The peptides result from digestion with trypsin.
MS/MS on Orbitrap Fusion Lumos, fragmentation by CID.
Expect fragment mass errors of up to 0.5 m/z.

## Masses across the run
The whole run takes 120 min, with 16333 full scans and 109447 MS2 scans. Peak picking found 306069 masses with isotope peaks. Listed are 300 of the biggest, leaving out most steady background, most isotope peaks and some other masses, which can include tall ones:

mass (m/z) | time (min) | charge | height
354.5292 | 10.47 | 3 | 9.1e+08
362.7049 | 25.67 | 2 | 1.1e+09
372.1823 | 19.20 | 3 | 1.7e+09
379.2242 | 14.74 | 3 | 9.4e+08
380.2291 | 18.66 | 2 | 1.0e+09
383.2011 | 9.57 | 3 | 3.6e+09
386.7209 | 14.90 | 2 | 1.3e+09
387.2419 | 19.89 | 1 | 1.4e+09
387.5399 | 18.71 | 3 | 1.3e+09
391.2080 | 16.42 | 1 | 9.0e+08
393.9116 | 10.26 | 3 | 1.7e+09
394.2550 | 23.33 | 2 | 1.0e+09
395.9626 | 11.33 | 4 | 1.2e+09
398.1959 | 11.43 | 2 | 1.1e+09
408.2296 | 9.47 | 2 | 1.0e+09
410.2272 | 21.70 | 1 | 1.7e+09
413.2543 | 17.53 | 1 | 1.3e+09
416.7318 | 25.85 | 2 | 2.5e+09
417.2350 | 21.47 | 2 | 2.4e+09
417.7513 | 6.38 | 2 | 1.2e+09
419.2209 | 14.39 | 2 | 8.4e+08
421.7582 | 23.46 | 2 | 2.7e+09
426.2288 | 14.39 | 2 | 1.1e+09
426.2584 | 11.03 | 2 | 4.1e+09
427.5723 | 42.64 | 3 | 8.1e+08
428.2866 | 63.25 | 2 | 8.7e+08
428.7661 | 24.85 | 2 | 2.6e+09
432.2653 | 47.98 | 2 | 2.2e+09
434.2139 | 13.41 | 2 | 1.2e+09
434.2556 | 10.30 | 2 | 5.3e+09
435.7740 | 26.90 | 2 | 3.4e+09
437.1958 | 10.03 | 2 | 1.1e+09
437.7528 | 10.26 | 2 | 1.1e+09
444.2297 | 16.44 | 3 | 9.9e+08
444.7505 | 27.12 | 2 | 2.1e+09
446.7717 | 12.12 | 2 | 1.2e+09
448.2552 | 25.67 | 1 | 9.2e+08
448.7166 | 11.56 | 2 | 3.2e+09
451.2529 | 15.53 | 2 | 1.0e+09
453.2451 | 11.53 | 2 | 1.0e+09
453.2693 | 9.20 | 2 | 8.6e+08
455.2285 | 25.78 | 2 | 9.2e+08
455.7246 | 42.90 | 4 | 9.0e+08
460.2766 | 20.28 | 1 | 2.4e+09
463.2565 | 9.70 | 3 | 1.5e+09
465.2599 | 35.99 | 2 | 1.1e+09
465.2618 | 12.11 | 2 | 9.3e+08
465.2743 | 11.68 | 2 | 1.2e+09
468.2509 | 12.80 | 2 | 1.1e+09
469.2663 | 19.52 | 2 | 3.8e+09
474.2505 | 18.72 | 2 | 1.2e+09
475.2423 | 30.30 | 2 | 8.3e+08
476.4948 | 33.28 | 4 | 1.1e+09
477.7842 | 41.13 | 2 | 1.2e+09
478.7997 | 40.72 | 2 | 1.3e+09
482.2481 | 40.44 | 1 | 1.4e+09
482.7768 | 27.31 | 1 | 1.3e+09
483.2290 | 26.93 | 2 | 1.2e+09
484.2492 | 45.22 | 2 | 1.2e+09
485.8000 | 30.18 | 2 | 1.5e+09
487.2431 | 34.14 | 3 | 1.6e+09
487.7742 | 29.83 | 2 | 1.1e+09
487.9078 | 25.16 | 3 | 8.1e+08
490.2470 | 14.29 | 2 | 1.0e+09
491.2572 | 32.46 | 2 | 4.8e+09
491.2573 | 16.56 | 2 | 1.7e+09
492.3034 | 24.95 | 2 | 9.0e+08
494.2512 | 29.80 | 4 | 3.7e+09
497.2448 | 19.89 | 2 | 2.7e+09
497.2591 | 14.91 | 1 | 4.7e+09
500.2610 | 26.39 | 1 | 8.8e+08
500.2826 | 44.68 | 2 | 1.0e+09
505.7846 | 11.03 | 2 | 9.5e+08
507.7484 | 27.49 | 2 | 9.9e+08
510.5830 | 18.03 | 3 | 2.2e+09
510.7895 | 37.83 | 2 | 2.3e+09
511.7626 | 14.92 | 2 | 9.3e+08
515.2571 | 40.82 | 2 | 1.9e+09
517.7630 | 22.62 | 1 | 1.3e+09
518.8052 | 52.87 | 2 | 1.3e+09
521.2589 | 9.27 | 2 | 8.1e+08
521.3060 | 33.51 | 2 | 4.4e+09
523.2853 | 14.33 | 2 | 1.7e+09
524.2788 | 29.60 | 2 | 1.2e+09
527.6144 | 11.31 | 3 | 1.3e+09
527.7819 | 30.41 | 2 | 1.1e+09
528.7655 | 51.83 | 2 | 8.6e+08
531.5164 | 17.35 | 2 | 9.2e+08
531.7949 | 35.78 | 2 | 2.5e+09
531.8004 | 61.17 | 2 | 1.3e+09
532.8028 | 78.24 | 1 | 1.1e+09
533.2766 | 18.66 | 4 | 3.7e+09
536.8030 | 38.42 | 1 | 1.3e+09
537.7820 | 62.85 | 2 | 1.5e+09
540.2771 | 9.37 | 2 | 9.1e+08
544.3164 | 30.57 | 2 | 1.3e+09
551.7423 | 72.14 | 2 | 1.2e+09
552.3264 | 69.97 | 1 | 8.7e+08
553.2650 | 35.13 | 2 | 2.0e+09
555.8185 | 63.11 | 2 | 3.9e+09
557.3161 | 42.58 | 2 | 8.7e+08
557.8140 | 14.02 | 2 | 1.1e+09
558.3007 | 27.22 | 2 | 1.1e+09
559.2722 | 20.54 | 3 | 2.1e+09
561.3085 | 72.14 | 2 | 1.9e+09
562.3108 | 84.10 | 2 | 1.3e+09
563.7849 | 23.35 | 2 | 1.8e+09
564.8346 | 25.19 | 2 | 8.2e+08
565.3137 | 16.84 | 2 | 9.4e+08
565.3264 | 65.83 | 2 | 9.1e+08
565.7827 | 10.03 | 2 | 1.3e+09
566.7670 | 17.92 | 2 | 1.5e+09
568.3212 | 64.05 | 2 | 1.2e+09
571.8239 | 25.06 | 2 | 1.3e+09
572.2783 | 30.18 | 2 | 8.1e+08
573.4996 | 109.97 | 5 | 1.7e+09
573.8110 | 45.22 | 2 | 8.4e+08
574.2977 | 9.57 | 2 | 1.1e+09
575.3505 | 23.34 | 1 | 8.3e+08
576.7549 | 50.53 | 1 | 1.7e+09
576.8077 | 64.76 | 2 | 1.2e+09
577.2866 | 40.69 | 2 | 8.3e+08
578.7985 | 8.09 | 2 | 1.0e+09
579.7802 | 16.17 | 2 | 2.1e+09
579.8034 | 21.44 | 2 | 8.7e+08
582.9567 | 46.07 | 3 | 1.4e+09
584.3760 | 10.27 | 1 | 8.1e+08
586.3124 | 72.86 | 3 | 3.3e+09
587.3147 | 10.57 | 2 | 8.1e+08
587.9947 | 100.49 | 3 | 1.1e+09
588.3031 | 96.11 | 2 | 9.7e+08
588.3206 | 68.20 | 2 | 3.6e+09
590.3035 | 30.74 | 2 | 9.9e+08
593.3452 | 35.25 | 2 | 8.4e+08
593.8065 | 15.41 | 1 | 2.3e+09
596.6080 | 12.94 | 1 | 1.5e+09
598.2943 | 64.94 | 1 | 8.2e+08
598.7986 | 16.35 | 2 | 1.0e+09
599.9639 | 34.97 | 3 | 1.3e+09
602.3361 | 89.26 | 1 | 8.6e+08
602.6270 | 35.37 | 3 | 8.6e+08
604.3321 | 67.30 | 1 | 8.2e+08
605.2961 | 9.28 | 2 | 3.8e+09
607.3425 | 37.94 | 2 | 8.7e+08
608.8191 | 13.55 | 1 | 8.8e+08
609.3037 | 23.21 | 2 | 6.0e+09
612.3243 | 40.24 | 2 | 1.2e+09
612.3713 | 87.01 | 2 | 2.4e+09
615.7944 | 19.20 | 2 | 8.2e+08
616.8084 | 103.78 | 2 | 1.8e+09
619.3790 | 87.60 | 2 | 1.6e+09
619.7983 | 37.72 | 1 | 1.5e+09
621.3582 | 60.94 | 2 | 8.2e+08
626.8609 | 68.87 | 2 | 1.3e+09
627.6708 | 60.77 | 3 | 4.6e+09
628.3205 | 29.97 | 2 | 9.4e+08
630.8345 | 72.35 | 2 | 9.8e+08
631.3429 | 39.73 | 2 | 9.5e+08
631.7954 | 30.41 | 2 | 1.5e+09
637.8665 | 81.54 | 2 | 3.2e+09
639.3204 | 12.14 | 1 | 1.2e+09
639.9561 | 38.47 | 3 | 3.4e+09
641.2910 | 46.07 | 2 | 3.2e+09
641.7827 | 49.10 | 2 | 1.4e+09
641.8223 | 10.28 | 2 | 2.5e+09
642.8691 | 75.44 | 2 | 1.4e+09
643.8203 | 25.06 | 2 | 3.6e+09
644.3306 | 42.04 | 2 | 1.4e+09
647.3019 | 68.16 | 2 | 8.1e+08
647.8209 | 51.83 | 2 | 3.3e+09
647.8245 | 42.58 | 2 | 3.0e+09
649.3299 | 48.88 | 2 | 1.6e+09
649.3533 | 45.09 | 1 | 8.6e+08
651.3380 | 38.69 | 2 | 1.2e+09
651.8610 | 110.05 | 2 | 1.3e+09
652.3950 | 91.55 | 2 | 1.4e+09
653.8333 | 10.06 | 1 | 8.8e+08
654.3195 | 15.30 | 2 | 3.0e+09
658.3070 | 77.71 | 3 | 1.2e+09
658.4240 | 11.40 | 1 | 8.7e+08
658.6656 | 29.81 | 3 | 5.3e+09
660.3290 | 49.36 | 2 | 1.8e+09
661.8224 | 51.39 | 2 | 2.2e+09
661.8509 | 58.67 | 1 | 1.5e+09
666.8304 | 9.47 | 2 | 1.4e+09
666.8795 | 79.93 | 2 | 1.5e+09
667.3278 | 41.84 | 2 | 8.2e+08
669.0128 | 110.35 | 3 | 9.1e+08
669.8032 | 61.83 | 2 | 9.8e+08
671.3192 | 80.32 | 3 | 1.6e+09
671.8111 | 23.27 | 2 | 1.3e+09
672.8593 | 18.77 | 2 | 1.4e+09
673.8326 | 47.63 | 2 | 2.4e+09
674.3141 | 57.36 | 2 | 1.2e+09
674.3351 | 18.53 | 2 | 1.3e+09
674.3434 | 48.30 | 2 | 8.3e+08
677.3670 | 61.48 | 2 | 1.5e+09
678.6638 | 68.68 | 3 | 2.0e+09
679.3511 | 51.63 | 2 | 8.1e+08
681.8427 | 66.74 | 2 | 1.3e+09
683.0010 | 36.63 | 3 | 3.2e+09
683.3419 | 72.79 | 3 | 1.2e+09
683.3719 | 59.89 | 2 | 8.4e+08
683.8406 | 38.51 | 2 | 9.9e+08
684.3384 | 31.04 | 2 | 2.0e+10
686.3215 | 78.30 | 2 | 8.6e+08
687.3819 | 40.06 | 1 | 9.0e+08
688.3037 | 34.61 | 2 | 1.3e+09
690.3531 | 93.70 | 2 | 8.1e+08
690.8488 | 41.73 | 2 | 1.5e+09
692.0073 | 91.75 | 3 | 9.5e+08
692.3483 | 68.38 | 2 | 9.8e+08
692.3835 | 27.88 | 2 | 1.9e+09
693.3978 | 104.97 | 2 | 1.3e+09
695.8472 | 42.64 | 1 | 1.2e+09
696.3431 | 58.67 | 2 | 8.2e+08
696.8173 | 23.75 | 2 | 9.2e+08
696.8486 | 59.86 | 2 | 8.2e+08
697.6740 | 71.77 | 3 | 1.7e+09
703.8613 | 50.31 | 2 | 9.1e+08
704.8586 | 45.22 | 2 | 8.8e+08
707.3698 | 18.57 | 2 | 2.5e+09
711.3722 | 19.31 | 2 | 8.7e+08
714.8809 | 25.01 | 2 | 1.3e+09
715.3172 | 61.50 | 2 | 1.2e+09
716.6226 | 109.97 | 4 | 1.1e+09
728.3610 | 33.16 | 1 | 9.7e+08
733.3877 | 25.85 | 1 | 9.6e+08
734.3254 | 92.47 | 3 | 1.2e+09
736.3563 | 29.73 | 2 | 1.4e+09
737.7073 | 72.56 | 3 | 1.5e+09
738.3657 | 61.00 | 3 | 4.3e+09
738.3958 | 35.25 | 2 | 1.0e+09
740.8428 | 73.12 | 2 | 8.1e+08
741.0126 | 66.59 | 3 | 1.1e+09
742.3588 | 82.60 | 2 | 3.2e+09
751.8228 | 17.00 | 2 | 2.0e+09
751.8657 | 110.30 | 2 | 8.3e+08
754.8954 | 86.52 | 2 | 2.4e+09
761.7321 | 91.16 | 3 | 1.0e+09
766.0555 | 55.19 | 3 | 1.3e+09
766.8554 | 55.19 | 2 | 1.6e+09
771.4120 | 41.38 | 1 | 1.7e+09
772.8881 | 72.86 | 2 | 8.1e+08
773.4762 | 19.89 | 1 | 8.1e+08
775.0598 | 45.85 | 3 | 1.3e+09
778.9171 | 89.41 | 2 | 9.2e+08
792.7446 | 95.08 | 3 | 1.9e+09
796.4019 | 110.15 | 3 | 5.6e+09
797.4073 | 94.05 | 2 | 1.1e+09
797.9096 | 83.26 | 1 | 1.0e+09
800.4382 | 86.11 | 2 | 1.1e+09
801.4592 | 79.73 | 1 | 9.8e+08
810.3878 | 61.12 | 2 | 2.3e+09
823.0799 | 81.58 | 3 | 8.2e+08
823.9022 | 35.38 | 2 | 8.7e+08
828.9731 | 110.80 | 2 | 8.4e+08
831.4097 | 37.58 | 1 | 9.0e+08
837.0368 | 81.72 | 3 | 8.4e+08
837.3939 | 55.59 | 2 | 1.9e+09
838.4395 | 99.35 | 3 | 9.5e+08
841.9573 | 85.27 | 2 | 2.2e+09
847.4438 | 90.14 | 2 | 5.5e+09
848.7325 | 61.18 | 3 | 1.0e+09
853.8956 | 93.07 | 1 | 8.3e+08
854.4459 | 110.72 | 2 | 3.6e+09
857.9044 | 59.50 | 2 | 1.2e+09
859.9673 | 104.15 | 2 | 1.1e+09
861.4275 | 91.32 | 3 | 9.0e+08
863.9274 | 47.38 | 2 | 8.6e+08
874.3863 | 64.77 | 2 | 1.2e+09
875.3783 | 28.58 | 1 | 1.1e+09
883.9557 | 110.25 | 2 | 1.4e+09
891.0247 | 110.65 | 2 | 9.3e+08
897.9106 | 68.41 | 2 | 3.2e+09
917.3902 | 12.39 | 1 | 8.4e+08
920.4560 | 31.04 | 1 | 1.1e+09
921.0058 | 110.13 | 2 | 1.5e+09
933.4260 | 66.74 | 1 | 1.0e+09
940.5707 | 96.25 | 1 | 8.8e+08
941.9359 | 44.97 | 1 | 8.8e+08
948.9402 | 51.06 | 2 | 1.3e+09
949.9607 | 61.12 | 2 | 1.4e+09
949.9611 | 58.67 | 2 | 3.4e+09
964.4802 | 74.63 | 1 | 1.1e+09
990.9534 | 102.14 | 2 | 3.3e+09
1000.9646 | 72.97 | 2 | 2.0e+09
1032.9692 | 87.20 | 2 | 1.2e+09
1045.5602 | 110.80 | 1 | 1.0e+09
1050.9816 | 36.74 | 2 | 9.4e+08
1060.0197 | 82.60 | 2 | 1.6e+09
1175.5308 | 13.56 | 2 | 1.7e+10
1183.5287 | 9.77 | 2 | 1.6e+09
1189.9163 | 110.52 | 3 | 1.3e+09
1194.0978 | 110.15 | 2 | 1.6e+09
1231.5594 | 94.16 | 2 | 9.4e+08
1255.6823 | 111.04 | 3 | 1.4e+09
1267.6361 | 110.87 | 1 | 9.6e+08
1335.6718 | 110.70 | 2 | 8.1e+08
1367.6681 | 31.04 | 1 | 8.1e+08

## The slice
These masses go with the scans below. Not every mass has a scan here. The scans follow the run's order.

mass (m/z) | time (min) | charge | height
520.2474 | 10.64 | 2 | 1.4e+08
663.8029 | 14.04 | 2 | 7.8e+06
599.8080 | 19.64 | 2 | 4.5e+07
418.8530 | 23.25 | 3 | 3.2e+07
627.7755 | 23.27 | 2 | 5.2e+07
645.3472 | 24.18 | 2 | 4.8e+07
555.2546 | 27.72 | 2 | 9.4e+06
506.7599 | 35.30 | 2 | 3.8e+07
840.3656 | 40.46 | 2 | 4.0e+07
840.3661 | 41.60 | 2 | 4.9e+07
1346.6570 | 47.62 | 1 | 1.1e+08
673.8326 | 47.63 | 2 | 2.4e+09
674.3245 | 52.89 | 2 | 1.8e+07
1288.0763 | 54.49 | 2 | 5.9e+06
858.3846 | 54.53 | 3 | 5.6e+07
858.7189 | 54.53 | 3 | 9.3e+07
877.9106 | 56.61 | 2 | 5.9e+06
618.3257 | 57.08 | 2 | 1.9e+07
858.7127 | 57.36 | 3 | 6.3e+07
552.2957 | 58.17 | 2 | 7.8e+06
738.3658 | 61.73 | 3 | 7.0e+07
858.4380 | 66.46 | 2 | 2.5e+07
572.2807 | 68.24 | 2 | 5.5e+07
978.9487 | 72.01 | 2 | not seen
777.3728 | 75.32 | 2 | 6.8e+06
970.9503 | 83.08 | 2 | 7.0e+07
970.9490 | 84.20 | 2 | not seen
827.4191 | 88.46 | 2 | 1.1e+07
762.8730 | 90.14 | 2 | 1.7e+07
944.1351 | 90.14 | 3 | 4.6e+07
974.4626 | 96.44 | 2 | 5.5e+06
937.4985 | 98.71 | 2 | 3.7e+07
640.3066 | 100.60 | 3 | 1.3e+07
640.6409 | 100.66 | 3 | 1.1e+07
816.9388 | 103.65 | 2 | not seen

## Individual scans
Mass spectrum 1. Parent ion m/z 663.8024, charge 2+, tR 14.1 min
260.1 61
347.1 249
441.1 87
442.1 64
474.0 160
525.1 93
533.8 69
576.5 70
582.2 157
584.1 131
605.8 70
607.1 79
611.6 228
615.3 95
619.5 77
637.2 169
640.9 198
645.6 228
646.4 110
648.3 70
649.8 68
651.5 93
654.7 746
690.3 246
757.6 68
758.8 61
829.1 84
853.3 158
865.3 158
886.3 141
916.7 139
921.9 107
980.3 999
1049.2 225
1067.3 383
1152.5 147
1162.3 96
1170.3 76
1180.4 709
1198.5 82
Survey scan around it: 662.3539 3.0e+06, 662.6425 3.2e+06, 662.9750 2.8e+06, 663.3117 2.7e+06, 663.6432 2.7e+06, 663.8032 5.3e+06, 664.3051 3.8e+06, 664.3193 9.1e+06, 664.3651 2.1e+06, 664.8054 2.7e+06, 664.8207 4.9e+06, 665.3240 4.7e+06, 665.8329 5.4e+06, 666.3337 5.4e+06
Peaks accounted for: 260.1: y2 +LK, 347.1: y3 +S, 690.3: y5 +C(nem)D, 853.3: y6 +Y, 1170.3: y9 +TSE, 474.0: b4, 637.2: b5 +Y, 865.3: b6 +C(nem), 980.3: b7 +D, 1067.3: b8 +S, 1180.4: b9 +L, 1152.5: y9-H2O or a9, 654.7: p-H2O 2+
ID: RTSEYC(nem)DSLK
Probability: 0.99
Other contenders: n/a

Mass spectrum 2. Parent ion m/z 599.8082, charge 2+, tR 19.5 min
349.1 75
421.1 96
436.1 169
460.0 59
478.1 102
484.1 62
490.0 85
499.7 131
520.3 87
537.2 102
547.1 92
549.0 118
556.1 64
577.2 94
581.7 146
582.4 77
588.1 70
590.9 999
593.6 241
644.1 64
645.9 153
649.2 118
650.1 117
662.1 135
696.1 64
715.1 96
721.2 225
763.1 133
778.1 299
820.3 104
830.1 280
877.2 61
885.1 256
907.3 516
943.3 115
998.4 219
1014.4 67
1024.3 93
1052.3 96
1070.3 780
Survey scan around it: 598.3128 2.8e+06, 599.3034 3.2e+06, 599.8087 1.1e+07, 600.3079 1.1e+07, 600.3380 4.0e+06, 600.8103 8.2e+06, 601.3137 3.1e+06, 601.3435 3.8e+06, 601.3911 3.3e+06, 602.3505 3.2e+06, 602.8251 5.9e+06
Peaks accounted for: 520.3: y4, 649.2: y5 +E, 907.3: y7 +EE, 1070.3: y8 +Y, 877.2: b7, 1024.3: b8 +F, 662.1: b5-NH3, 421.1: b3 or y3, 778.1: b6 or y6, 590.9: p-H2O 2+
ID: KYEEEVVFR
Probability: 0.99
Other contenders: n/a

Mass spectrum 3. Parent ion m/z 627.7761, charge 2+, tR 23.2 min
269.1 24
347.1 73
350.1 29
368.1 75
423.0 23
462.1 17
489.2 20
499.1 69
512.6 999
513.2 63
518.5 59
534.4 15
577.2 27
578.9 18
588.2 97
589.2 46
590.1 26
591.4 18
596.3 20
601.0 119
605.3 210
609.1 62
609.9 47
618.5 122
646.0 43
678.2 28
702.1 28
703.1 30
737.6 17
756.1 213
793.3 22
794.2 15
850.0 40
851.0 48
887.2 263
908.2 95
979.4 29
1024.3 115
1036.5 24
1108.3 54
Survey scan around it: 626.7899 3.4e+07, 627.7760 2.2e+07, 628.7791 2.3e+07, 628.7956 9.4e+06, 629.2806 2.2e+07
Peaks accounted for: 347.1: y3 +AEK, 462.1: y4 +D, 609.1: y5 +F, 756.1: y6 +F, 887.2: y7 +M, 1024.3: y8 +H, 512.6: y8 2+, 577.2: y9 2+ +E, 368.1: b3 +TEH, 499.1: b4 +M, 646.0: b5 +F, 793.3: b6 +F, 908.2: b7 +D, 979.4: b8 +A, 1108.3: b9 +E, 350.1: b3-H2O, 618.5: p-H2O 2+
ID: TEHMFFDAEK
Probability: 0.98
Other contenders: n/a

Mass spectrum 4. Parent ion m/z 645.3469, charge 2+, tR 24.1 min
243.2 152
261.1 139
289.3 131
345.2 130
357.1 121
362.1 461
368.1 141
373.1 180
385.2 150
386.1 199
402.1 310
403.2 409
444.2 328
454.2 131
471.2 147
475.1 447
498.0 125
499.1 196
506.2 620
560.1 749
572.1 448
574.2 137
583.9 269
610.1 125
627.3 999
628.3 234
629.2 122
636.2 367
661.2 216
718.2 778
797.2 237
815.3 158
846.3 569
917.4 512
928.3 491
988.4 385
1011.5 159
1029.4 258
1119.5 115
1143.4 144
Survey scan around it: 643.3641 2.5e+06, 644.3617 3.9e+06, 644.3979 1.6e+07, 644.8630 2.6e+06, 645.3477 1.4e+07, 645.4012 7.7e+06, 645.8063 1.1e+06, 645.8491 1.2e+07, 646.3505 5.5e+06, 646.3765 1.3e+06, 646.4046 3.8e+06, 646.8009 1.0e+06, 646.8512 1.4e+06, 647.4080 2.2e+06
Peaks accounted for: 261.1: y2 +NK, 362.1: y3 +T, 475.1: y4 +L, 574.2: y5 +V, 661.2: y6 +S, 718.2: y7 +G, 846.3: y8 +Q, 917.4: y9 +A, 988.4: y10 +A, 1119.5: y11 +M, 560.1: y11 2+, 373.1: b4, 444.2: b5 +A, 572.1: b6 +Q, 815.3: b9 +GSV, 928.3: b10 +L, 1029.4: b11 +T, 1143.4: b12 +N, 797.2: b9-H2O, 1011.5: b11-H2O, 345.2: a4, 636.2: p-H2O 2+
ID: AVMAAQGSVLTNK
Probability: 0.99
Other contenders: n/a

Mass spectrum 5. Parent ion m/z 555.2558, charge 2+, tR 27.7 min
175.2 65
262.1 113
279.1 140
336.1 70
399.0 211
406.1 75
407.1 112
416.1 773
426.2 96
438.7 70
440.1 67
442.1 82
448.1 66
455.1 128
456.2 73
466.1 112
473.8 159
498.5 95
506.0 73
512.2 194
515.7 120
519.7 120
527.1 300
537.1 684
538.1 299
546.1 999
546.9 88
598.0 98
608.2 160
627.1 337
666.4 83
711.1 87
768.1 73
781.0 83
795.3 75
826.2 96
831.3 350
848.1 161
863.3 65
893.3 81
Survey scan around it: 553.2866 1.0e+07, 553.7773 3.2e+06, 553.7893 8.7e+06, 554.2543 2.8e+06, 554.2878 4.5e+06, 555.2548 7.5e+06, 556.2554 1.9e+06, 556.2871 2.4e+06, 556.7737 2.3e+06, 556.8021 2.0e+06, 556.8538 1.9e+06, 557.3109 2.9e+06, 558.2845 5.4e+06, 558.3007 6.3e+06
Peaks accounted for: 175.2: y1 +R, 262.1: y2 +S, 399.0: y3 +H, 512.2: y4 +I, 627.1: y5 +D, 831.3: y7 +GF, 416.1: y7 2+, 473.8: y8 2+ +D, 279.1: b2 +YD, 336.1: b3 +G, 598.0: b5 +FD, 711.1: b6 +I, 848.1: b7 +H, 455.1: a4, 546.1: p-H2O 2+
ID: YDGFDIHSR
Probability: 0.99
Other contenders: n/a

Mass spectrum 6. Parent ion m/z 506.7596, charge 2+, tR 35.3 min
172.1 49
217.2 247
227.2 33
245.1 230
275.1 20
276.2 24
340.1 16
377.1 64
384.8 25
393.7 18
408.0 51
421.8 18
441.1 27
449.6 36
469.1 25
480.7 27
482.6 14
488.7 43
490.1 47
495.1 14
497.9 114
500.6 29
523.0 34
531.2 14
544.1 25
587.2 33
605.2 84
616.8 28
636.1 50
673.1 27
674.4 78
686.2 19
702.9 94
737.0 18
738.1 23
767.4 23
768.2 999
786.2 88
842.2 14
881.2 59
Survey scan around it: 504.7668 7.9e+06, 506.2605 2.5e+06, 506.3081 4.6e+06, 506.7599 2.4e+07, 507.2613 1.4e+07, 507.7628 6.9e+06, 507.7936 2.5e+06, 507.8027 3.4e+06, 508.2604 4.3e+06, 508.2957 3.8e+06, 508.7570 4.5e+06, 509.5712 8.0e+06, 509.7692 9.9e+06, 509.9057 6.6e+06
Peaks accounted for: 276.2: y2 +TR, 377.1: y3 +T, 490.1: y4 +I, 605.2: y5 +D, 768.2: y6 +Y, 384.8: y6 2+, 881.2: y7 +I, 441.1: y7 2+, 245.1: b2 +MI, 408.0: b3 +Y, 523.0: b4 +D, 636.1: b5 +I, 587.2: y5-H2O, 217.2: a2, 497.9: p-H2O 2+
ID: MIYDITTR
Probability: 0.99
Other contenders: n/a

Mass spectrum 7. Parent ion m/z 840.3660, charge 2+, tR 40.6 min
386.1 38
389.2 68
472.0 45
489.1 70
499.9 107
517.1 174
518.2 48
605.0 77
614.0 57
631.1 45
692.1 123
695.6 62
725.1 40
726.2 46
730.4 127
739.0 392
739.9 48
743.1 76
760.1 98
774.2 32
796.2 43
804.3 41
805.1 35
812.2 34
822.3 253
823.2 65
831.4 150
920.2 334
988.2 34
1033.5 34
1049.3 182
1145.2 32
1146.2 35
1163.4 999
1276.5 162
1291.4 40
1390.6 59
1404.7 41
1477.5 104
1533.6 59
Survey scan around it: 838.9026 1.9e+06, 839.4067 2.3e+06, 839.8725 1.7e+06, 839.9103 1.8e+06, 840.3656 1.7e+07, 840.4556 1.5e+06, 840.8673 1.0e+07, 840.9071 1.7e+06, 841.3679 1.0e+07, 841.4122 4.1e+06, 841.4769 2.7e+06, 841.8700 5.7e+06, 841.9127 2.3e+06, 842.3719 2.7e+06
Peaks accounted for: 389.2: y3 +IEK, 605.0: y5 +SE, 692.1: y6 +S, 920.2: y7 +C(nem), 1049.3: y8 +E, 1163.4: y9 +N, 1276.5: y10 +I, 1390.6: y11 +N, 695.6: y11 2+, 1477.5: y12 +S, 739.0: y12 2+, 517.1: b5, 631.1: b6 +N, 760.1: b7 +E, 988.2: b8 +C(nem), 1291.4: b11 +SSE, 1404.7: b12 +I, 1533.6: b13 +E, 1146.2: y9-NH3, 730.4: y12-H2O 2+, 386.1: b4-H2O, 499.9: b5-NH3, 614.0: b6-NH3, 743.1: b7-NH3, 489.1: a5, 831.4: p-H2O 2+
ID: AMSNINEC(nem)SSEIEK
Probability: 0.99
Other contenders: n/a

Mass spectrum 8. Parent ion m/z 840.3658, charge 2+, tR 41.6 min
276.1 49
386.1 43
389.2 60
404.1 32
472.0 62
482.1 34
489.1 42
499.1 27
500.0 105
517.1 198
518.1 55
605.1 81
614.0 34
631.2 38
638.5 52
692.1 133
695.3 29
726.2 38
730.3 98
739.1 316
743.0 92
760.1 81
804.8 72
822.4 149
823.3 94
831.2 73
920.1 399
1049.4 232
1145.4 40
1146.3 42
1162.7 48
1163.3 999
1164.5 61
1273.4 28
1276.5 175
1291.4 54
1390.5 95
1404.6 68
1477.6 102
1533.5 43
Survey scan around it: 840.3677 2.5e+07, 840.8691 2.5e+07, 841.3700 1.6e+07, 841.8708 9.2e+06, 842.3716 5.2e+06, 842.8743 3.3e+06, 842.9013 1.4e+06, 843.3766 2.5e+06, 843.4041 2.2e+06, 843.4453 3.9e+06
Same precursor as scan 7. Shared peaks include scan 7's y6, y7, y8, y9, y10, y11, y12 and y12 2+.
Peaks accounted for: 276.1: y2 +EK, 389.2: y3 +I, 605.1: y5 +SE, 692.1: y6 +S, 920.1: y7 +C(nem), 1049.4: y8 +E, 1163.3: y9 +N, 1276.5: y10 +I, 1390.5: y11 +N, 1477.6: y12 +S, 739.1: y12 2+, 804.8: y13 2+ +M, 404.1: b4, 517.1: b5 +I, 631.2: b6 +N, 760.1: b7 +E, 1291.4: b11, 1404.6: b12 +I, 1533.5: b13 +E, 1146.3: y9-NH3, 730.3: y12-H2O 2+, 386.1: b4-H2O, 499.1: b5-H2O, 500.0: b5-NH3, 614.0: b6-NH3, 743.0: b7-NH3, 1273.4: b11-H2O, 489.1: a5, 831.2: p-H2O 2+
ID: AMSNINEC(nem)SSEIEK
Probability: 0.99
Other contenders: n/a

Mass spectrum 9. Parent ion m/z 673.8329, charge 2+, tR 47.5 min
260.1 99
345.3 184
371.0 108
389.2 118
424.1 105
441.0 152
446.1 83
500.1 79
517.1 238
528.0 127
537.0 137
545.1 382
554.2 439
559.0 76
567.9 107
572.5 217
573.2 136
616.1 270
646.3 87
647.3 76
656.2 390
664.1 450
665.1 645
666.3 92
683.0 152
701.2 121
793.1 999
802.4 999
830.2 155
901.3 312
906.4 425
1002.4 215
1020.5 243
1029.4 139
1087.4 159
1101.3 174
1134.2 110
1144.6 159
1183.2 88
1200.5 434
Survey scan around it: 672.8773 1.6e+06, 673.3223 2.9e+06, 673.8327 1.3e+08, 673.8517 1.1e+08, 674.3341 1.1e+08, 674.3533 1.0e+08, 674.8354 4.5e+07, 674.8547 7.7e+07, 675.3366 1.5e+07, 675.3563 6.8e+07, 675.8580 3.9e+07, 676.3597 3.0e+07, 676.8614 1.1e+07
Peaks accounted for: 260.1: y2 +IK, 389.2: y3 +E, 517.1: y4 +Q, 664.1: y5 +F, 793.1: y6 +E, 906.4: y7 +L, 1020.5: y8 +N, 1134.2: y9 +N, 567.9: y9 2+, 616.1: y10 2+ +P, 441.0: b4, 554.2: b5 +L, 683.0: b6 +E, 830.2: b7 +F, 1087.4: b9 +QE, 1200.5: b10 +I, 371.0: y3-H2O, 500.1: y4-NH3, 1002.4: y8-H2O, 559.0: y9-H2O 2+, 424.1: b4-NH3, 537.0: b5-NH3, 1183.2: b10-NH3
ID: DPNNLEFQEIK
Probability: 0.99
Other contenders: n/a

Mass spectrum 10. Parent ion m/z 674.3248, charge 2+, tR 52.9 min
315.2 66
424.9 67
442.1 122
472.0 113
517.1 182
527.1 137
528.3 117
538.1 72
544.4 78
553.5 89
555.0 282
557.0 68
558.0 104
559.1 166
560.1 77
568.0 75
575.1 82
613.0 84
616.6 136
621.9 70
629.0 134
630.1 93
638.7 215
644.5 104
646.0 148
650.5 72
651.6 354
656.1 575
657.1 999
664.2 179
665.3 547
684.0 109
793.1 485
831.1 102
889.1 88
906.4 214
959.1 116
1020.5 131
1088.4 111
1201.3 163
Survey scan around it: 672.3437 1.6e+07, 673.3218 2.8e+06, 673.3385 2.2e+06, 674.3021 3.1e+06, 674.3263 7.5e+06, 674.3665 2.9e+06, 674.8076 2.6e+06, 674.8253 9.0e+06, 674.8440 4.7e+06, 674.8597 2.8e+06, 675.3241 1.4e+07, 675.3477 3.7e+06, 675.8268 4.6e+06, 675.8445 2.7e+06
Relative to scan 9, this peptide measures about 0.98 Da heavier. Shared peaks include scan 9's y4, y5, y6, y7, y8 and y9 2+.
Peaks accounted for: 517.1: y4, 664.2: y5 +F, 793.1: y6 +E, 906.4: y7 +L, 1020.5: y8 +N, 568.0: y9 2+ +N(deam), 616.6: y10 2+ +P, 442.1: b4, 555.0: b5 +L, 684.0: b6 +E, 831.1: b7 +F, 959.1: b8 +Q, 1088.4: b9 +E, 1201.3: b10 +I, 424.9: b4-NH3, 538.1: b5-NH3, 527.1: a5, 665.3: p-H2O 2+
ID: DPN(deam)NLEFQEIK
Probability: 0.85
Other contenders: DPNN(deam)LEFQEIK, probability 0.05

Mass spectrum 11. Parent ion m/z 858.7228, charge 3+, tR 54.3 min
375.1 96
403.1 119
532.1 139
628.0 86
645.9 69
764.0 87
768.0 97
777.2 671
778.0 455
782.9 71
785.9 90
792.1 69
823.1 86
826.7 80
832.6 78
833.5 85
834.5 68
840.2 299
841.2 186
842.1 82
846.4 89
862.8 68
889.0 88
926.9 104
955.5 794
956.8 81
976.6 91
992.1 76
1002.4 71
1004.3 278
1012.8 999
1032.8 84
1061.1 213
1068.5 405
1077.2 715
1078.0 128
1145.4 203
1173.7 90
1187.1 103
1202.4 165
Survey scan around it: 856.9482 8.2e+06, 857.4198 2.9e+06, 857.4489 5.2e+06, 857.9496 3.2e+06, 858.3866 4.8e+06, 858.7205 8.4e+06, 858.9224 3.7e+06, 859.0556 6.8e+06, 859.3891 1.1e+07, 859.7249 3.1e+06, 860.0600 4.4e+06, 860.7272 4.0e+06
Peaks accounted for: 777.2: y14 2+, 862.8: y16 2+ +GL, 926.9: y17 2+ +E, 955.5: y18 2+ +G, 1012.8: y19 2+ +N, 1077.2: y20 2+ +E, 1187.1: y22 2+ +GY, 1145.4: b22 2+, 532.1: b5-H2O, 1002.4: b10-H2O, 403.1: b4-H2O or y7 2+
ID: EAGYENGEGLPSITYSTNDAGYHK as its M+1 isotope
Probability: 0.90
Other contenders: n/a

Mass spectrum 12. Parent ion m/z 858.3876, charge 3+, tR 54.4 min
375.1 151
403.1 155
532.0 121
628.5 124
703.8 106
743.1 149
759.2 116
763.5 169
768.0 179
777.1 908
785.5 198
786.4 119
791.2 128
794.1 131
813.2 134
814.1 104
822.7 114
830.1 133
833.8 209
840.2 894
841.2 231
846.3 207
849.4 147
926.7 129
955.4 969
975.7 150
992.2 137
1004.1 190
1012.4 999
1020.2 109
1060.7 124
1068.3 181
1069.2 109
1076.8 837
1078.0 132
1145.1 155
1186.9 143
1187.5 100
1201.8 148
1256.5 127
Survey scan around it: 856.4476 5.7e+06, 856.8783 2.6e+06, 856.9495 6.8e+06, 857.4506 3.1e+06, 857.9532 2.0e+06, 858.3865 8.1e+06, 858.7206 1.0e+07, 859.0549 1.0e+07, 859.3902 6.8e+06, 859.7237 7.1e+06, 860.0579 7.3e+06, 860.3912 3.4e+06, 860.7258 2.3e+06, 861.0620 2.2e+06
Peaks accounted for: 992.2: y9, 1256.5: y11 +TY, 777.1: y14 2+ +PSI, 833.8: y15 2+ +L, 955.4: y18 2+ +GEG, 1012.4: y19 2+ +N, 1076.8: y20 2+ +E, 1186.9: y22 2+ +GY, 791.2: b15 2+, 403.1: b4-H2O or y7 2+
ID: EAGYENGEGLPSITYSTNDAGYHK
Probability: 0.90
Other contenders: n/a

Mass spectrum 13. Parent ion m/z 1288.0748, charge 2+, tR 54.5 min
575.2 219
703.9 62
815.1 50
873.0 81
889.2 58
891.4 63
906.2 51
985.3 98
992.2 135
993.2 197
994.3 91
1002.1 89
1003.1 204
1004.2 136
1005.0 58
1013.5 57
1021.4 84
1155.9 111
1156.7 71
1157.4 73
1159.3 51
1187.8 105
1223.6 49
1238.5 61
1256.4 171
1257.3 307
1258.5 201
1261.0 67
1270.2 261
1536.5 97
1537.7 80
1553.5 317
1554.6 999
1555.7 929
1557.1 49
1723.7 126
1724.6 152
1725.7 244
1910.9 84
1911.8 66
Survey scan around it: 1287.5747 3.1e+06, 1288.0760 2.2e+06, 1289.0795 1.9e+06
Peaks accounted for: 575.2: y5, 992.2: y9, 1256.4: y11 +TY, 1553.5: y14 +PSI, 1723.7: y16 +GL, 1159.3: y21 2+, 1187.8: y22 2+ +G, 1021.4: b10, 1238.5: y11-H2O, 1536.5: y14-NH3, 703.9: b7-H2O, 891.4: b9-NH3, 993.2: a10, 1554.6: a15, 1724.6: y16 M+1
ID: EAGYEN(deam)GEGLPSITYSTNDAGYHK as its M+1 isotope
Probability: 0.35
Other contenders: EAGYENGEGLPSITYSTN(deam)DAGYHK as its M+1 isotope, probability 0.35; EAGYENGEGLPSITYSTNDAGYHK as its M+2 isotope, probability 0.20

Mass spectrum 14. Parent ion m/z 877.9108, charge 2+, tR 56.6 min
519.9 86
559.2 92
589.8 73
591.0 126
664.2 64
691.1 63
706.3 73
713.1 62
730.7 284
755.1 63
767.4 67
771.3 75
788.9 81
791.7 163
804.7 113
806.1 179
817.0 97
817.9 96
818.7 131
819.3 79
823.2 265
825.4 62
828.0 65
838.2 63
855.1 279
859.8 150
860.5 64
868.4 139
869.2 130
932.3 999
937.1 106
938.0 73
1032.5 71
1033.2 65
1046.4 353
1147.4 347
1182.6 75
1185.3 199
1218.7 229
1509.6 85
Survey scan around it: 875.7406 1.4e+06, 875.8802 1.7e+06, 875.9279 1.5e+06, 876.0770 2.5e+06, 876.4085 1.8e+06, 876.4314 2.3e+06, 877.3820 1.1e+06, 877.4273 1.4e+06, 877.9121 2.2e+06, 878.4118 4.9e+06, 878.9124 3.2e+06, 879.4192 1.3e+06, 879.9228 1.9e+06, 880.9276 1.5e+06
Peaks accounted for: 559.2: y5, 706.3: y6 +F, 932.3: y8 +PE, 1046.4: y9 +N, 1147.4: y10 +T, 1218.7: y11 +A, 730.7: y14 2+ +NGA, 823.2: b8, 1509.6: b14, 519.9: b5-NH3, 591.0: b6-NH3, 691.1: b7-H2O, 806.1: b8-NH3
ID: YMNGAATNPEFDVVAR
Probability: 0.99
Other contenders: n/a

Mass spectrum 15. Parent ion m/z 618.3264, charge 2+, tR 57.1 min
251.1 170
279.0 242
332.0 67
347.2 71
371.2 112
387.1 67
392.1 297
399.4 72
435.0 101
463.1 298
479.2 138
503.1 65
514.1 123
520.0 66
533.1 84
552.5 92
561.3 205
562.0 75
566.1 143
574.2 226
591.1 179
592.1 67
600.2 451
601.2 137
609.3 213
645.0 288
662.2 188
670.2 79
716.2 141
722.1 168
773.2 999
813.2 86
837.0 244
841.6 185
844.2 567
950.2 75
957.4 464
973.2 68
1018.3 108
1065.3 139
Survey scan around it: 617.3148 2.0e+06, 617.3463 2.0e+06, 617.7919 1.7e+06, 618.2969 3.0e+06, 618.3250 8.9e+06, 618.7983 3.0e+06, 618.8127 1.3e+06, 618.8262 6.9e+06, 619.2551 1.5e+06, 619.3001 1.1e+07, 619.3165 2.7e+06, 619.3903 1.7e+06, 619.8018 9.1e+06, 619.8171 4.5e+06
Peaks accounted for: 347.2: y3 +EAK, 574.2: y5 +NL, 716.2: y7 +AA, 773.2: y8 +G, 387.1: y8 2+, 844.2: y9 +A, 957.4: y10 +L, 479.2: y10 2+, 552.5: y11 2+ +F, 279.0: b2 +MF, 392.1: b3 +L, 463.1: b4 +A, 520.0: b5 +G, 591.1: b6 +A, 662.2: b7 +A, 1018.3: b10 +NLE, 503.1: b5-NH3, 435.0: a4, 609.3: p-H2O 2+, 592.1: b6 M+1
ID: MFLAGAANLEAK
Probability: 0.99
Other contenders: n/a

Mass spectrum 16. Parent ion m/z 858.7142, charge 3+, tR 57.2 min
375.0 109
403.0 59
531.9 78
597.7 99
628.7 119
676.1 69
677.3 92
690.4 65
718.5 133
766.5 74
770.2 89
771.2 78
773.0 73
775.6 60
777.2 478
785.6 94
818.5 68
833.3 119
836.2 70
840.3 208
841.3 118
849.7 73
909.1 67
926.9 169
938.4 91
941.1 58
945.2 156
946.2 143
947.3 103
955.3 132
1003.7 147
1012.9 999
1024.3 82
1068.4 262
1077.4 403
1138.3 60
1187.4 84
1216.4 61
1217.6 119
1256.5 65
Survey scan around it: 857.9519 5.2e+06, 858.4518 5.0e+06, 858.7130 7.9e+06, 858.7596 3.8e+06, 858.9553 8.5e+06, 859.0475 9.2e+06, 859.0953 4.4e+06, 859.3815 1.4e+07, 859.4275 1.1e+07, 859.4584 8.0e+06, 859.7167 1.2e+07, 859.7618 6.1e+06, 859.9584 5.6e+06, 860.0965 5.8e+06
Compared with scan 12, this peptide measures about 0.98 Da heavier. The peaks in common include that scan's y11, y14 2+, y18 2+ and y19 2+.
Peaks accounted for: 690.4: y6, 1256.5: y11, 628.7: y11 2+, 777.2: y14 2+ +PSI, 926.9: y17 2+ +EGL, 955.3: y18 2+ +G, 1012.9: y19 2+ +N(deam), 1077.4: y20 2+ +E, 1138.3: y10-NH3, 833.3: b8-H2O, 1187.4: y22 2+ or b12-H2O
ID: EAGYEN(deam)GEGLPSITYSTNDAGYHK
Probability: 0.90
Other contenders: n/a

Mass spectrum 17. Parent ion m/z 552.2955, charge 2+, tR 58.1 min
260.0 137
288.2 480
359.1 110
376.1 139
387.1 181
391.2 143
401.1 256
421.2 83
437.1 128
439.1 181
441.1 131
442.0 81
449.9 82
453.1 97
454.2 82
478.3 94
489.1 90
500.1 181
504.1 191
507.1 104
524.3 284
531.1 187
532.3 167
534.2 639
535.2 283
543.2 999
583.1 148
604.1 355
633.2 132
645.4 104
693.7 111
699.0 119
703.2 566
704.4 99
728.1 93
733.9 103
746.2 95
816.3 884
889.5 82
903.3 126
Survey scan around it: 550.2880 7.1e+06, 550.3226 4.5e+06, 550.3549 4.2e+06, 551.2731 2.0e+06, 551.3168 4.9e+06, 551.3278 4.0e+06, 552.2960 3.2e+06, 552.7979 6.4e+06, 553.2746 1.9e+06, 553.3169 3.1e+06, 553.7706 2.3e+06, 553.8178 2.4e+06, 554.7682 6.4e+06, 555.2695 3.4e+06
Peaks accounted for: 376.1: y3 +SNR, 489.1: y4 +I, 604.1: y5 +D, 703.2: y6 +V, 816.3: y7 +I, 288.2: b2 +TW, 401.1: b3 +I, 500.1: b4 +V, 728.1: b6 +DI, 260.0: a2, 543.2: p-H2O 2+
ID: TWIVDISNR
Probability: 0.99
Other contenders: n/a

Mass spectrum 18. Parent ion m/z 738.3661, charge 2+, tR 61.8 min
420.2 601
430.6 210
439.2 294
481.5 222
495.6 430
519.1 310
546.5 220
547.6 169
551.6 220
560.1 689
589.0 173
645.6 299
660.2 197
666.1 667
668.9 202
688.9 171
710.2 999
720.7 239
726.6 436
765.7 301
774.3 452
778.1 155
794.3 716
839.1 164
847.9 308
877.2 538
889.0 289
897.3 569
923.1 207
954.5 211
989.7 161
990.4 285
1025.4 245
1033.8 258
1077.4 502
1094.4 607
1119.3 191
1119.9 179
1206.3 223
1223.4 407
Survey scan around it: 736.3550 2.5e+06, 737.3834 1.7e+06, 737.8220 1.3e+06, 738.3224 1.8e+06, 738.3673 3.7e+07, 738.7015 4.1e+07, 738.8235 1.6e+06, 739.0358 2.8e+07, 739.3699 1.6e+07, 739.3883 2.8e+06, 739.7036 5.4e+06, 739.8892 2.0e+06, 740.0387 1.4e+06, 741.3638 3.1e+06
Peaks accounted for: no ion series assigned
ID: unknown

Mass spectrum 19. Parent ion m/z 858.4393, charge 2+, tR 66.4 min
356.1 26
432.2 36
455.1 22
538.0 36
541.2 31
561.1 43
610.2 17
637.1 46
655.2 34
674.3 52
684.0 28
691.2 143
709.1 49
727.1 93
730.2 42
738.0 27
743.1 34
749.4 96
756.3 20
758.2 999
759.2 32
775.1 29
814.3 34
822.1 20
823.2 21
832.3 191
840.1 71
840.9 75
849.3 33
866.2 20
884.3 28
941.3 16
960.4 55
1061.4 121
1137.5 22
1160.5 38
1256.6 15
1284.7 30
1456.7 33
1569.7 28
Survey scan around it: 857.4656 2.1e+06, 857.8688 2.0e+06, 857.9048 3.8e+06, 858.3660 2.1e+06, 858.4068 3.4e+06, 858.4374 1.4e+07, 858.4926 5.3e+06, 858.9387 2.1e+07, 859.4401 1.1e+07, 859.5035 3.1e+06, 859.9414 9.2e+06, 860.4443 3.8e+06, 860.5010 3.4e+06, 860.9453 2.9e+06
Peaks accounted for: 432.2: y4, 561.1: y5 +E, 674.3: y6 +L, 832.3: y8 +GT, 960.4: y9 +Q, 1061.4: y10 +T, 1160.5: y11 +V, 758.2: y14 2+ +PEE, 655.2: b6, 756.3: b7 +T, 884.3: b8 +Q, 941.3: b9 +G, 1284.7: b12 +TLE, 1456.7: b14 +GD, 1569.7: b15 +I, 814.3: y8-H2O, 749.4: y14-H2O 2+, 637.1: b6-H2O, 866.2: b8-H2O, 1137.5: b11-H2O, 849.3: p-H2O 2+
ID: SLPEEVTQGTLEGDIK
Probability: 0.99
Other contenders: n/a

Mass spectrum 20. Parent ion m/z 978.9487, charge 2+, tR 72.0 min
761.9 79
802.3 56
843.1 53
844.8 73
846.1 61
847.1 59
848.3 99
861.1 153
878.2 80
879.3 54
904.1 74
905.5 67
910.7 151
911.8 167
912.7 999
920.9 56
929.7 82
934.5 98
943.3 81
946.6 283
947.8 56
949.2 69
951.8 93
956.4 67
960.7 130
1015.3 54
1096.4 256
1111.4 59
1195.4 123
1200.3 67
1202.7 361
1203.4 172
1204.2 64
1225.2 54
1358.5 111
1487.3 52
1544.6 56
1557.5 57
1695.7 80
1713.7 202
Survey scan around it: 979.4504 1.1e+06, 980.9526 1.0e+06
Peaks accounted for: 848.3: y8, 1096.4: y10 +TM(ox), 1195.4: y11 +V, 1358.5: y12 +Y, 1544.6: y14 +GE, 943.3: y17 2+ +PDE, 861.1: b8, 1557.5: b14, 1713.7: b16 +GV, 843.1: b8-H2O, 1695.7: b16-H2O
ID: APDEGEYVTM(ox)TFEAGVPK
Probability: 0.99
Other contenders: n/a

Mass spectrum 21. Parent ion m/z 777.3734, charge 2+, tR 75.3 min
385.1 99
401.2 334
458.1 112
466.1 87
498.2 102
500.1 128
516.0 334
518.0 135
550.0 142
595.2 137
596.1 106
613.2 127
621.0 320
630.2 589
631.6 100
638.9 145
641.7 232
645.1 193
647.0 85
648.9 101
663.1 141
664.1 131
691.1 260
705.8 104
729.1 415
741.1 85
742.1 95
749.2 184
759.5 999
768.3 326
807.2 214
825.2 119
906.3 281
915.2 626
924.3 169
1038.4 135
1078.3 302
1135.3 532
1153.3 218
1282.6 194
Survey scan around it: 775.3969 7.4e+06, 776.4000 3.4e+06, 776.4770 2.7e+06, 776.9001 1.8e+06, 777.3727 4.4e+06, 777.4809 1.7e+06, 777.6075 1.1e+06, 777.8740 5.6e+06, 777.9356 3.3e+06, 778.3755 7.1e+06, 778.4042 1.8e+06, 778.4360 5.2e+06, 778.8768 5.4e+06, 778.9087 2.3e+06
Peaks accounted for: 401.2: y3 +PER, 516.0: y4 +D, 630.2: y5 +N, 729.1: y6 +V, 915.2: y7 +W, 1078.3: y8 +Y, 1135.3: y9 +G, 1282.6: y10 +F, 641.7: y10 2+, 691.1: y11 2+ +V, 825.2: b7, 924.3: b8 +V, 1038.4: b9 +N, 1153.3: b10 +D, 498.2: y4-H2O, 613.2: y5-NH3, 621.0: b6-H2O, 807.2: b7-H2O, 906.3: b8-H2O, 458.1: b5-H2O or y7 2+, 768.3: p-H2O 2+
ID: ATVFGYWVNDPER
Probability: 0.99
Other contenders: n/a

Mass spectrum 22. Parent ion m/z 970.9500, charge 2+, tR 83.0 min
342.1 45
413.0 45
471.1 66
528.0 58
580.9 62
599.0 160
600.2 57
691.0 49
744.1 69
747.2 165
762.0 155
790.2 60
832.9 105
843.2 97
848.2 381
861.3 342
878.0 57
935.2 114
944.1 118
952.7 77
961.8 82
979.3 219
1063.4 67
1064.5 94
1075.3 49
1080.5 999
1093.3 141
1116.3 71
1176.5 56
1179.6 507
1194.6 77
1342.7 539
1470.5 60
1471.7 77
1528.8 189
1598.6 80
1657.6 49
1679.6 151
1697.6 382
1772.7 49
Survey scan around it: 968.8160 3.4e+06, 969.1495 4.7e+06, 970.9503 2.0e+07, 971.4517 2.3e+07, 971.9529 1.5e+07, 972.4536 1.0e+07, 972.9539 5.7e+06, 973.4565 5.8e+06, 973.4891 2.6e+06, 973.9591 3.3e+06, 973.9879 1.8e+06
Relative to scan 20, this peptide measures about 16.00 Da lighter. Recurring here: that scan's b8 and y8. Moved by the same mass: that scan's b16 to 1697.6, y10 to 1080.5, y11 to 1179.6, y12 to 1342.7, y14 to 1528.8.
Peaks accounted for: 471.1: y5, 747.2: y7 +FE, 848.2: y8 +T, 979.3: y9 +M, 1080.5: y10 +T, 1179.6: y11 +V, 1342.7: y12 +Y, 1471.7: y13 +E, 1528.8: y14 +G, 1657.6: y15 +E, 1772.7: y16 +D, 935.2: y17 2+ +P, 413.0: b4, 599.0: b6 +GE, 762.0: b7 +Y, 861.3: b8 +V, 1093.3: b10 +TM, 1194.6: b11 +T, 1470.5: b13 +FE, 1598.6: b15 +AG, 1697.6: b16 +V, 1063.4: y10-NH3, 878.0: y16-H2O 2+, 580.9: b6-H2O, 744.1: b7-H2O, 843.2: b8-H2O, 944.1: b9-H2O, 1075.3: b10-H2O, 1176.5: b11-H2O, 1679.6: b16-H2O, 961.8: p-H2O 2+
ID: APDEGEYVTMTFEAGVPK
Probability: 0.99
Other contenders: n/a

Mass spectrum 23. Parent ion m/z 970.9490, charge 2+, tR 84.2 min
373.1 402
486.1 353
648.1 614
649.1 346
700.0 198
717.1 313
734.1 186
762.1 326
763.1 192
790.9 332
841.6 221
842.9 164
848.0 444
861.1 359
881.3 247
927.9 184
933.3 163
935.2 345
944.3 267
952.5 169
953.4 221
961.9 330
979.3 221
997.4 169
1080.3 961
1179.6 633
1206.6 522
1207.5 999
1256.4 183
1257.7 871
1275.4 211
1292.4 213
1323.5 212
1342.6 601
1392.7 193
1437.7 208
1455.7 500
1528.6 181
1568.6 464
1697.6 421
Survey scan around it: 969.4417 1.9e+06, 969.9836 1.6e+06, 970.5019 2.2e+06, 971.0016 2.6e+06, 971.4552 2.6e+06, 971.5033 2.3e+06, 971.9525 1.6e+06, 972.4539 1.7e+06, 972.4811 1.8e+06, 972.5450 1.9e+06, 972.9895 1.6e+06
The same precursor as scan 22. The peaks in common include scan 22's b8, b16, y9, y10, y11, y12, y14 and y17 2+.
Peaks accounted for: 979.3: y9, 1080.3: y10 +T, 1179.6: y11 +V, 1342.6: y12 +Y, 1528.6: y14 +GE, 935.2: y17 2+ +PDE, 762.1: b7, 861.1: b8 +V, 1697.6: b16, 944.3: b9-H2O, 1323.5: b12-H2O, 734.1: a7, 961.9: p-H2O 2+, 763.1: b7 M+1
ID: APDEGEYVTMTFEAGVPK
Probability: 0.90
Other contenders: n/a

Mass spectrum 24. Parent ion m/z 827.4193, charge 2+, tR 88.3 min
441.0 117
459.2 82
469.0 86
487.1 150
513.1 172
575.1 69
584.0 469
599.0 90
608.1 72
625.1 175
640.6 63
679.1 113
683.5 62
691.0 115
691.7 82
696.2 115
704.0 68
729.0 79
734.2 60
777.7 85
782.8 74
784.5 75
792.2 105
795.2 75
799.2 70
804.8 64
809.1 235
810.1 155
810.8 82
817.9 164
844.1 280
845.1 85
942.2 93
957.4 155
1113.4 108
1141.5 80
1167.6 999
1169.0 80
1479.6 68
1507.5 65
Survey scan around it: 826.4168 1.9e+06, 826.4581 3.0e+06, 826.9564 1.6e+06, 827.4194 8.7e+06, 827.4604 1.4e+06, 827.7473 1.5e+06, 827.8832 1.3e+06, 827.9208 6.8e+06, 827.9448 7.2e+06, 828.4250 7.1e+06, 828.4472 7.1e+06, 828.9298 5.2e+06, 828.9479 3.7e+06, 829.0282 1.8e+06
Peaks accounted for: 513.1: y5, 729.0: y7 +TD, 844.1: y8 +D, 957.4: y9 +L, 1167.6: y11 +PL, 640.6: y12 2+ +I, 487.1: b4, 584.0: b5 +P, 1141.5: b10, 1479.6: b14, 575.1: y11-H2O 2+, 1507.5: y14-NH3, 469.0: b4-H2O, 679.1: b6-H2O, 792.2: b7-H2O, 459.2: a4, 1113.4: a10, 845.1: y8 M+1
ID: EEDIPLLDTDPAAVR
Probability: 0.99
Other contenders: n/a

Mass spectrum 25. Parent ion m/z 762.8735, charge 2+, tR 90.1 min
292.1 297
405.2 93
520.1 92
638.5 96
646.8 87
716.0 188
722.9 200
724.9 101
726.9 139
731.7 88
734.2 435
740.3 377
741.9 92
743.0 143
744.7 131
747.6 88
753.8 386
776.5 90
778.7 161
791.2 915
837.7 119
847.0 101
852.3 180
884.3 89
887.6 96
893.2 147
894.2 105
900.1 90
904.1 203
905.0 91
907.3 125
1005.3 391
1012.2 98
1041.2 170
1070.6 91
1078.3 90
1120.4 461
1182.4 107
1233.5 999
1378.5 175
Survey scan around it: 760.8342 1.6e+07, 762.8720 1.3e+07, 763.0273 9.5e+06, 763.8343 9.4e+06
Peaks accounted for: 791.2: y6, 1005.3: y8 +TL, 1120.4: y9 +D, 1233.5: y10 +L, 292.1: b2 +YQ, 405.2: b3 +L, 520.1: b4 +D, 734.2: b6 +TL, 1378.5: b11, 753.8: p-H2O 2+
ID: YQLDTLPC(nem)TFAK
Probability: 0.99
Other contenders: n/a

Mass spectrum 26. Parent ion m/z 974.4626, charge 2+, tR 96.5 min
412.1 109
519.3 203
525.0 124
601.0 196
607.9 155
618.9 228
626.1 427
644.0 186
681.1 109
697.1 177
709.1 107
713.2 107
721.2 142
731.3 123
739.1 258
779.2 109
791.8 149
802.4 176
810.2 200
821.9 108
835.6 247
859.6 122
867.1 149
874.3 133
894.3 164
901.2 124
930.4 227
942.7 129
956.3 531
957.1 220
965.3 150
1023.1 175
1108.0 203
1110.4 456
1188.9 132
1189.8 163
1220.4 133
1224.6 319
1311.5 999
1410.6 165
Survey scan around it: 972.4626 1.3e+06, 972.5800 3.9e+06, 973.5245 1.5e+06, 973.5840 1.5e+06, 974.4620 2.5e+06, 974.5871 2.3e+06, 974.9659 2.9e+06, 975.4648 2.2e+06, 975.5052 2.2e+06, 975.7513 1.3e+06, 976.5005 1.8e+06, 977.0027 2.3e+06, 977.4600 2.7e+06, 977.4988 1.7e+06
Peaks accounted for: 519.3: y5, 779.2: y7 +FL, 894.3: y8 +D, 1110.4: y10 +SE, 1224.6: y11 +N, 1311.5: y12 +S, 1410.6: y13 +V, 901.2: y17 2+, 810.2: a8, 965.3: p-H2O 2+
ID: FTDSSVSNSEDFLSALTK
Probability: 0.99
Other contenders: n/a

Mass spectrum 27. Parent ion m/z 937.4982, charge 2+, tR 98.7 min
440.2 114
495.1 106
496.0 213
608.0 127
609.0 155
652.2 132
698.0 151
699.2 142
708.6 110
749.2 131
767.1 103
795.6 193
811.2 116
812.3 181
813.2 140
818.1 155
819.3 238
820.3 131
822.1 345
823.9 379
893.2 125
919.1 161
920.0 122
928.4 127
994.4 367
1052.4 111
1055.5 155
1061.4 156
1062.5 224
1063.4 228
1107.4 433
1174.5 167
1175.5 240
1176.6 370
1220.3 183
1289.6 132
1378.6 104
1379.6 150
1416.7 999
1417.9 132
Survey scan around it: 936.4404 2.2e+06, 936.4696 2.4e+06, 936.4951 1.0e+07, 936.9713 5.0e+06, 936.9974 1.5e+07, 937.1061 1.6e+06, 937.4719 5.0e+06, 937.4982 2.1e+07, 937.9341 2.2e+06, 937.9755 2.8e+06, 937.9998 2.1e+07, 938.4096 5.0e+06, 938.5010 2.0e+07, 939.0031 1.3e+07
Peaks accounted for: 652.2: y5, 822.1: y7 +GI, 893.2: y8 +A, 994.4: y9 +T, 1107.4: y10 +I, 1416.7: y13 +PVI, 1052.4: b11, 440.2: b5-H2O, 928.4: p-H2O 2+, 1417.9: y13 M+1
ID: LADGTPVIITAGIDQDFK
Probability: 0.90
Other contenders: n/a

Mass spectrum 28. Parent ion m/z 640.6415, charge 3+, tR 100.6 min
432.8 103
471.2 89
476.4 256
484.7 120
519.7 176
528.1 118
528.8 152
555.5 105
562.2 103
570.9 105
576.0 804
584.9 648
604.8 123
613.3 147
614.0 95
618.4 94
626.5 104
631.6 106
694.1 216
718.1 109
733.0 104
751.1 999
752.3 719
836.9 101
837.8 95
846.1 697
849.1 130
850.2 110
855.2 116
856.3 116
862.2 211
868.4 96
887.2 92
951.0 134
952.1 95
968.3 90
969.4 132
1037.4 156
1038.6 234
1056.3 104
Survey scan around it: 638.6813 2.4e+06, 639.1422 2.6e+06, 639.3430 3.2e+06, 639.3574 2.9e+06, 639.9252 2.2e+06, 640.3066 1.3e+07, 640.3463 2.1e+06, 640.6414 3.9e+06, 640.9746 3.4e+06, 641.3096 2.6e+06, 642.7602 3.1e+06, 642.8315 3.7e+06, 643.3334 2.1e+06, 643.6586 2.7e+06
Peaks accounted for: 694.1: y5, 751.1: y6 +G, 432.8: y7 2+ +L, 846.1: y15 2+, 855.2: b8, 968.3: b9 +I, 484.7: b9 2+, 528.1: b10 2+ +S, 584.9: b11 2+ +L, 613.3: b12 2+ +G, 887.2: b16 2+, 576.0: b11-H2O 2+
ID: DISLAHSMISLGSC(nem)TMK as its M+1 isotope
Probability: 0.90
Other contenders: n/a

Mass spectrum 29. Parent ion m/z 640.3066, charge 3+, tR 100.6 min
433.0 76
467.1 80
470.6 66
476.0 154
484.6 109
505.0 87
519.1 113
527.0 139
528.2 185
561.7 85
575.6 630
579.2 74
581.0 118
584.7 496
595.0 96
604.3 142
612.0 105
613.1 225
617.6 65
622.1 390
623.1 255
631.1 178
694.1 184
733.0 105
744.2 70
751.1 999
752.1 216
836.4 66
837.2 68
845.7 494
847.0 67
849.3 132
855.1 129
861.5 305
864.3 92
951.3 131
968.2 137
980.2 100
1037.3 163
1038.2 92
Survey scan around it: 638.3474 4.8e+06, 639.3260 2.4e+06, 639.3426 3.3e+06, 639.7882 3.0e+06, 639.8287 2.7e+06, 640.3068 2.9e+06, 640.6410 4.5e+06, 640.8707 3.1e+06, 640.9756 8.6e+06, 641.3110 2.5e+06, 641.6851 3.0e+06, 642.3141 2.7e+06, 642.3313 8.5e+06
Peaks accounted for: 694.1: y5, 751.1: y6 +G, 864.3: y7 +L, 433.0: y7 2+, 951.3: y8 +S, 476.0: y8 2+, 845.7: y15 2+, 855.1: b8, 968.2: b9 +I, 484.6: b9 2+, 528.2: b10 2+ +S, 584.7: b11 2+ +L, 613.1: b12 2+ +G, 1037.3: b10-H2O, 519.1: b10-H2O 2+, 575.6: b11-H2O 2+, 604.3: b12-H2O 2+, 752.1: y6 M+1, 1038.2: b10-H2O M+1
ID: DISLAHSMISLGSC(nem)TMK
Probability: 0.90
Other contenders: n/a

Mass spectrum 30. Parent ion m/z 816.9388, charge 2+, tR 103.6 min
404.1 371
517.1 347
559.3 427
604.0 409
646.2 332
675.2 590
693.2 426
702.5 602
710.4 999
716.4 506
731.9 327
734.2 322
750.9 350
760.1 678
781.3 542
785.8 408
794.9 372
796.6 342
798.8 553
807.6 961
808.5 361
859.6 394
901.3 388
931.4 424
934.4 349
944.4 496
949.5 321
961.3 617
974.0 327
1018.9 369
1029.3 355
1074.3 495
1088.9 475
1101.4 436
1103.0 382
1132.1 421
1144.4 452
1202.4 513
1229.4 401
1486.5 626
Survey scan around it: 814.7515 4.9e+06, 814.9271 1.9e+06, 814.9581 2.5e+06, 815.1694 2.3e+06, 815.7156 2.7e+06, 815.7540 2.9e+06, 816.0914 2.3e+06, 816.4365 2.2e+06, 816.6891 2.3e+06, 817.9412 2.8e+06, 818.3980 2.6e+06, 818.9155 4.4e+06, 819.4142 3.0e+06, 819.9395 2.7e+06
Peaks accounted for: 404.1: y3 +AWK, 517.1: y4 +I, 961.3: y8, 1074.3: y9 +L, 1202.4: y11 +GA, 675.2: y12 2+ +F, 731.9: y13 2+ +I, 559.3: b6, 901.3: b9 +LND, 1029.3: b10 +Q, 1229.4: b12 +SI, 1486.5: b14 +AW, 807.6: p-H2O 2+
ID: GIIFGALNDQSIAWK
Probability: 0.99
Other contenders: n/a

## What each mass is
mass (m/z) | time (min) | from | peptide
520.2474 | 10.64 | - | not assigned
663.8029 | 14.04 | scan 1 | RTSEYC(nem)DSLK
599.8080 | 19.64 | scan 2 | KYEEEVVFR
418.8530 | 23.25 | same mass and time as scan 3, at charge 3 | TEHMFFDAEK
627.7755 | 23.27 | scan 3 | TEHMFFDAEK
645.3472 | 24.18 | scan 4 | AVMAAQGSVLTNK
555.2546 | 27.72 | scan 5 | YDGFDIHSR
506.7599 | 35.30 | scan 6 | MIYDITTR
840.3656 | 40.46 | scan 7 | AMSNINEC(nem)SSEIEK
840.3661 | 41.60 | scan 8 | AMSNINEC(nem)SSEIEK
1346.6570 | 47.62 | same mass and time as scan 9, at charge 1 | DPNNLEFQEIK
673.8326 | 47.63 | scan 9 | DPNNLEFQEIK
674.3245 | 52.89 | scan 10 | DPN(deam)NLEFQEIK (site uncertain)
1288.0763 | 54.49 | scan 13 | EAGYEN(deam)GEGLPSITYSTNDAGYHK as its M+1 isotope (uncertain)
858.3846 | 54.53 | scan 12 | EAGYENGEGLPSITYSTNDAGYHK
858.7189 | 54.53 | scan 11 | EAGYENGEGLPSITYSTNDAGYHK as its M+1 isotope
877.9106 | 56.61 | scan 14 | YMNGAATNPEFDVVAR
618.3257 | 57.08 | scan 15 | MFLAGAANLEAK
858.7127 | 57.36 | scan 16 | EAGYEN(deam)GEGLPSITYSTNDAGYHK
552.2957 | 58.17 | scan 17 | TWIVDISNR
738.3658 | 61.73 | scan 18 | not assigned
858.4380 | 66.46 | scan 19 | SLPEEVTQGTLEGDIK
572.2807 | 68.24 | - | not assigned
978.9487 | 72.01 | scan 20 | APDEGEYVTM(ox)TFEAGVPK
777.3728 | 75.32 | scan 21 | ATVFGYWVNDPER
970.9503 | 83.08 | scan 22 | APDEGEYVTMTFEAGVPK
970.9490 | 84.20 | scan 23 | APDEGEYVTMTFEAGVPK
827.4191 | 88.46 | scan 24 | EEDIPLLDTDPAAVR
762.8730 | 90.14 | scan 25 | YQLDTLPC(nem)TFAK
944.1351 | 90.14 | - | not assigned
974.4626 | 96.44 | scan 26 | FTDSSVSNSEDFLSALTK
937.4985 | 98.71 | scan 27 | LADGTPVIITAGIDQDFK
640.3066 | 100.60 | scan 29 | DISLAHSMISLGSC(nem)TMK
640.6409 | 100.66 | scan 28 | DISLAHSMISLGSC(nem)TMK as its M+1 isotope
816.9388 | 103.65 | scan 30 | GIIFGALNDQSIAWK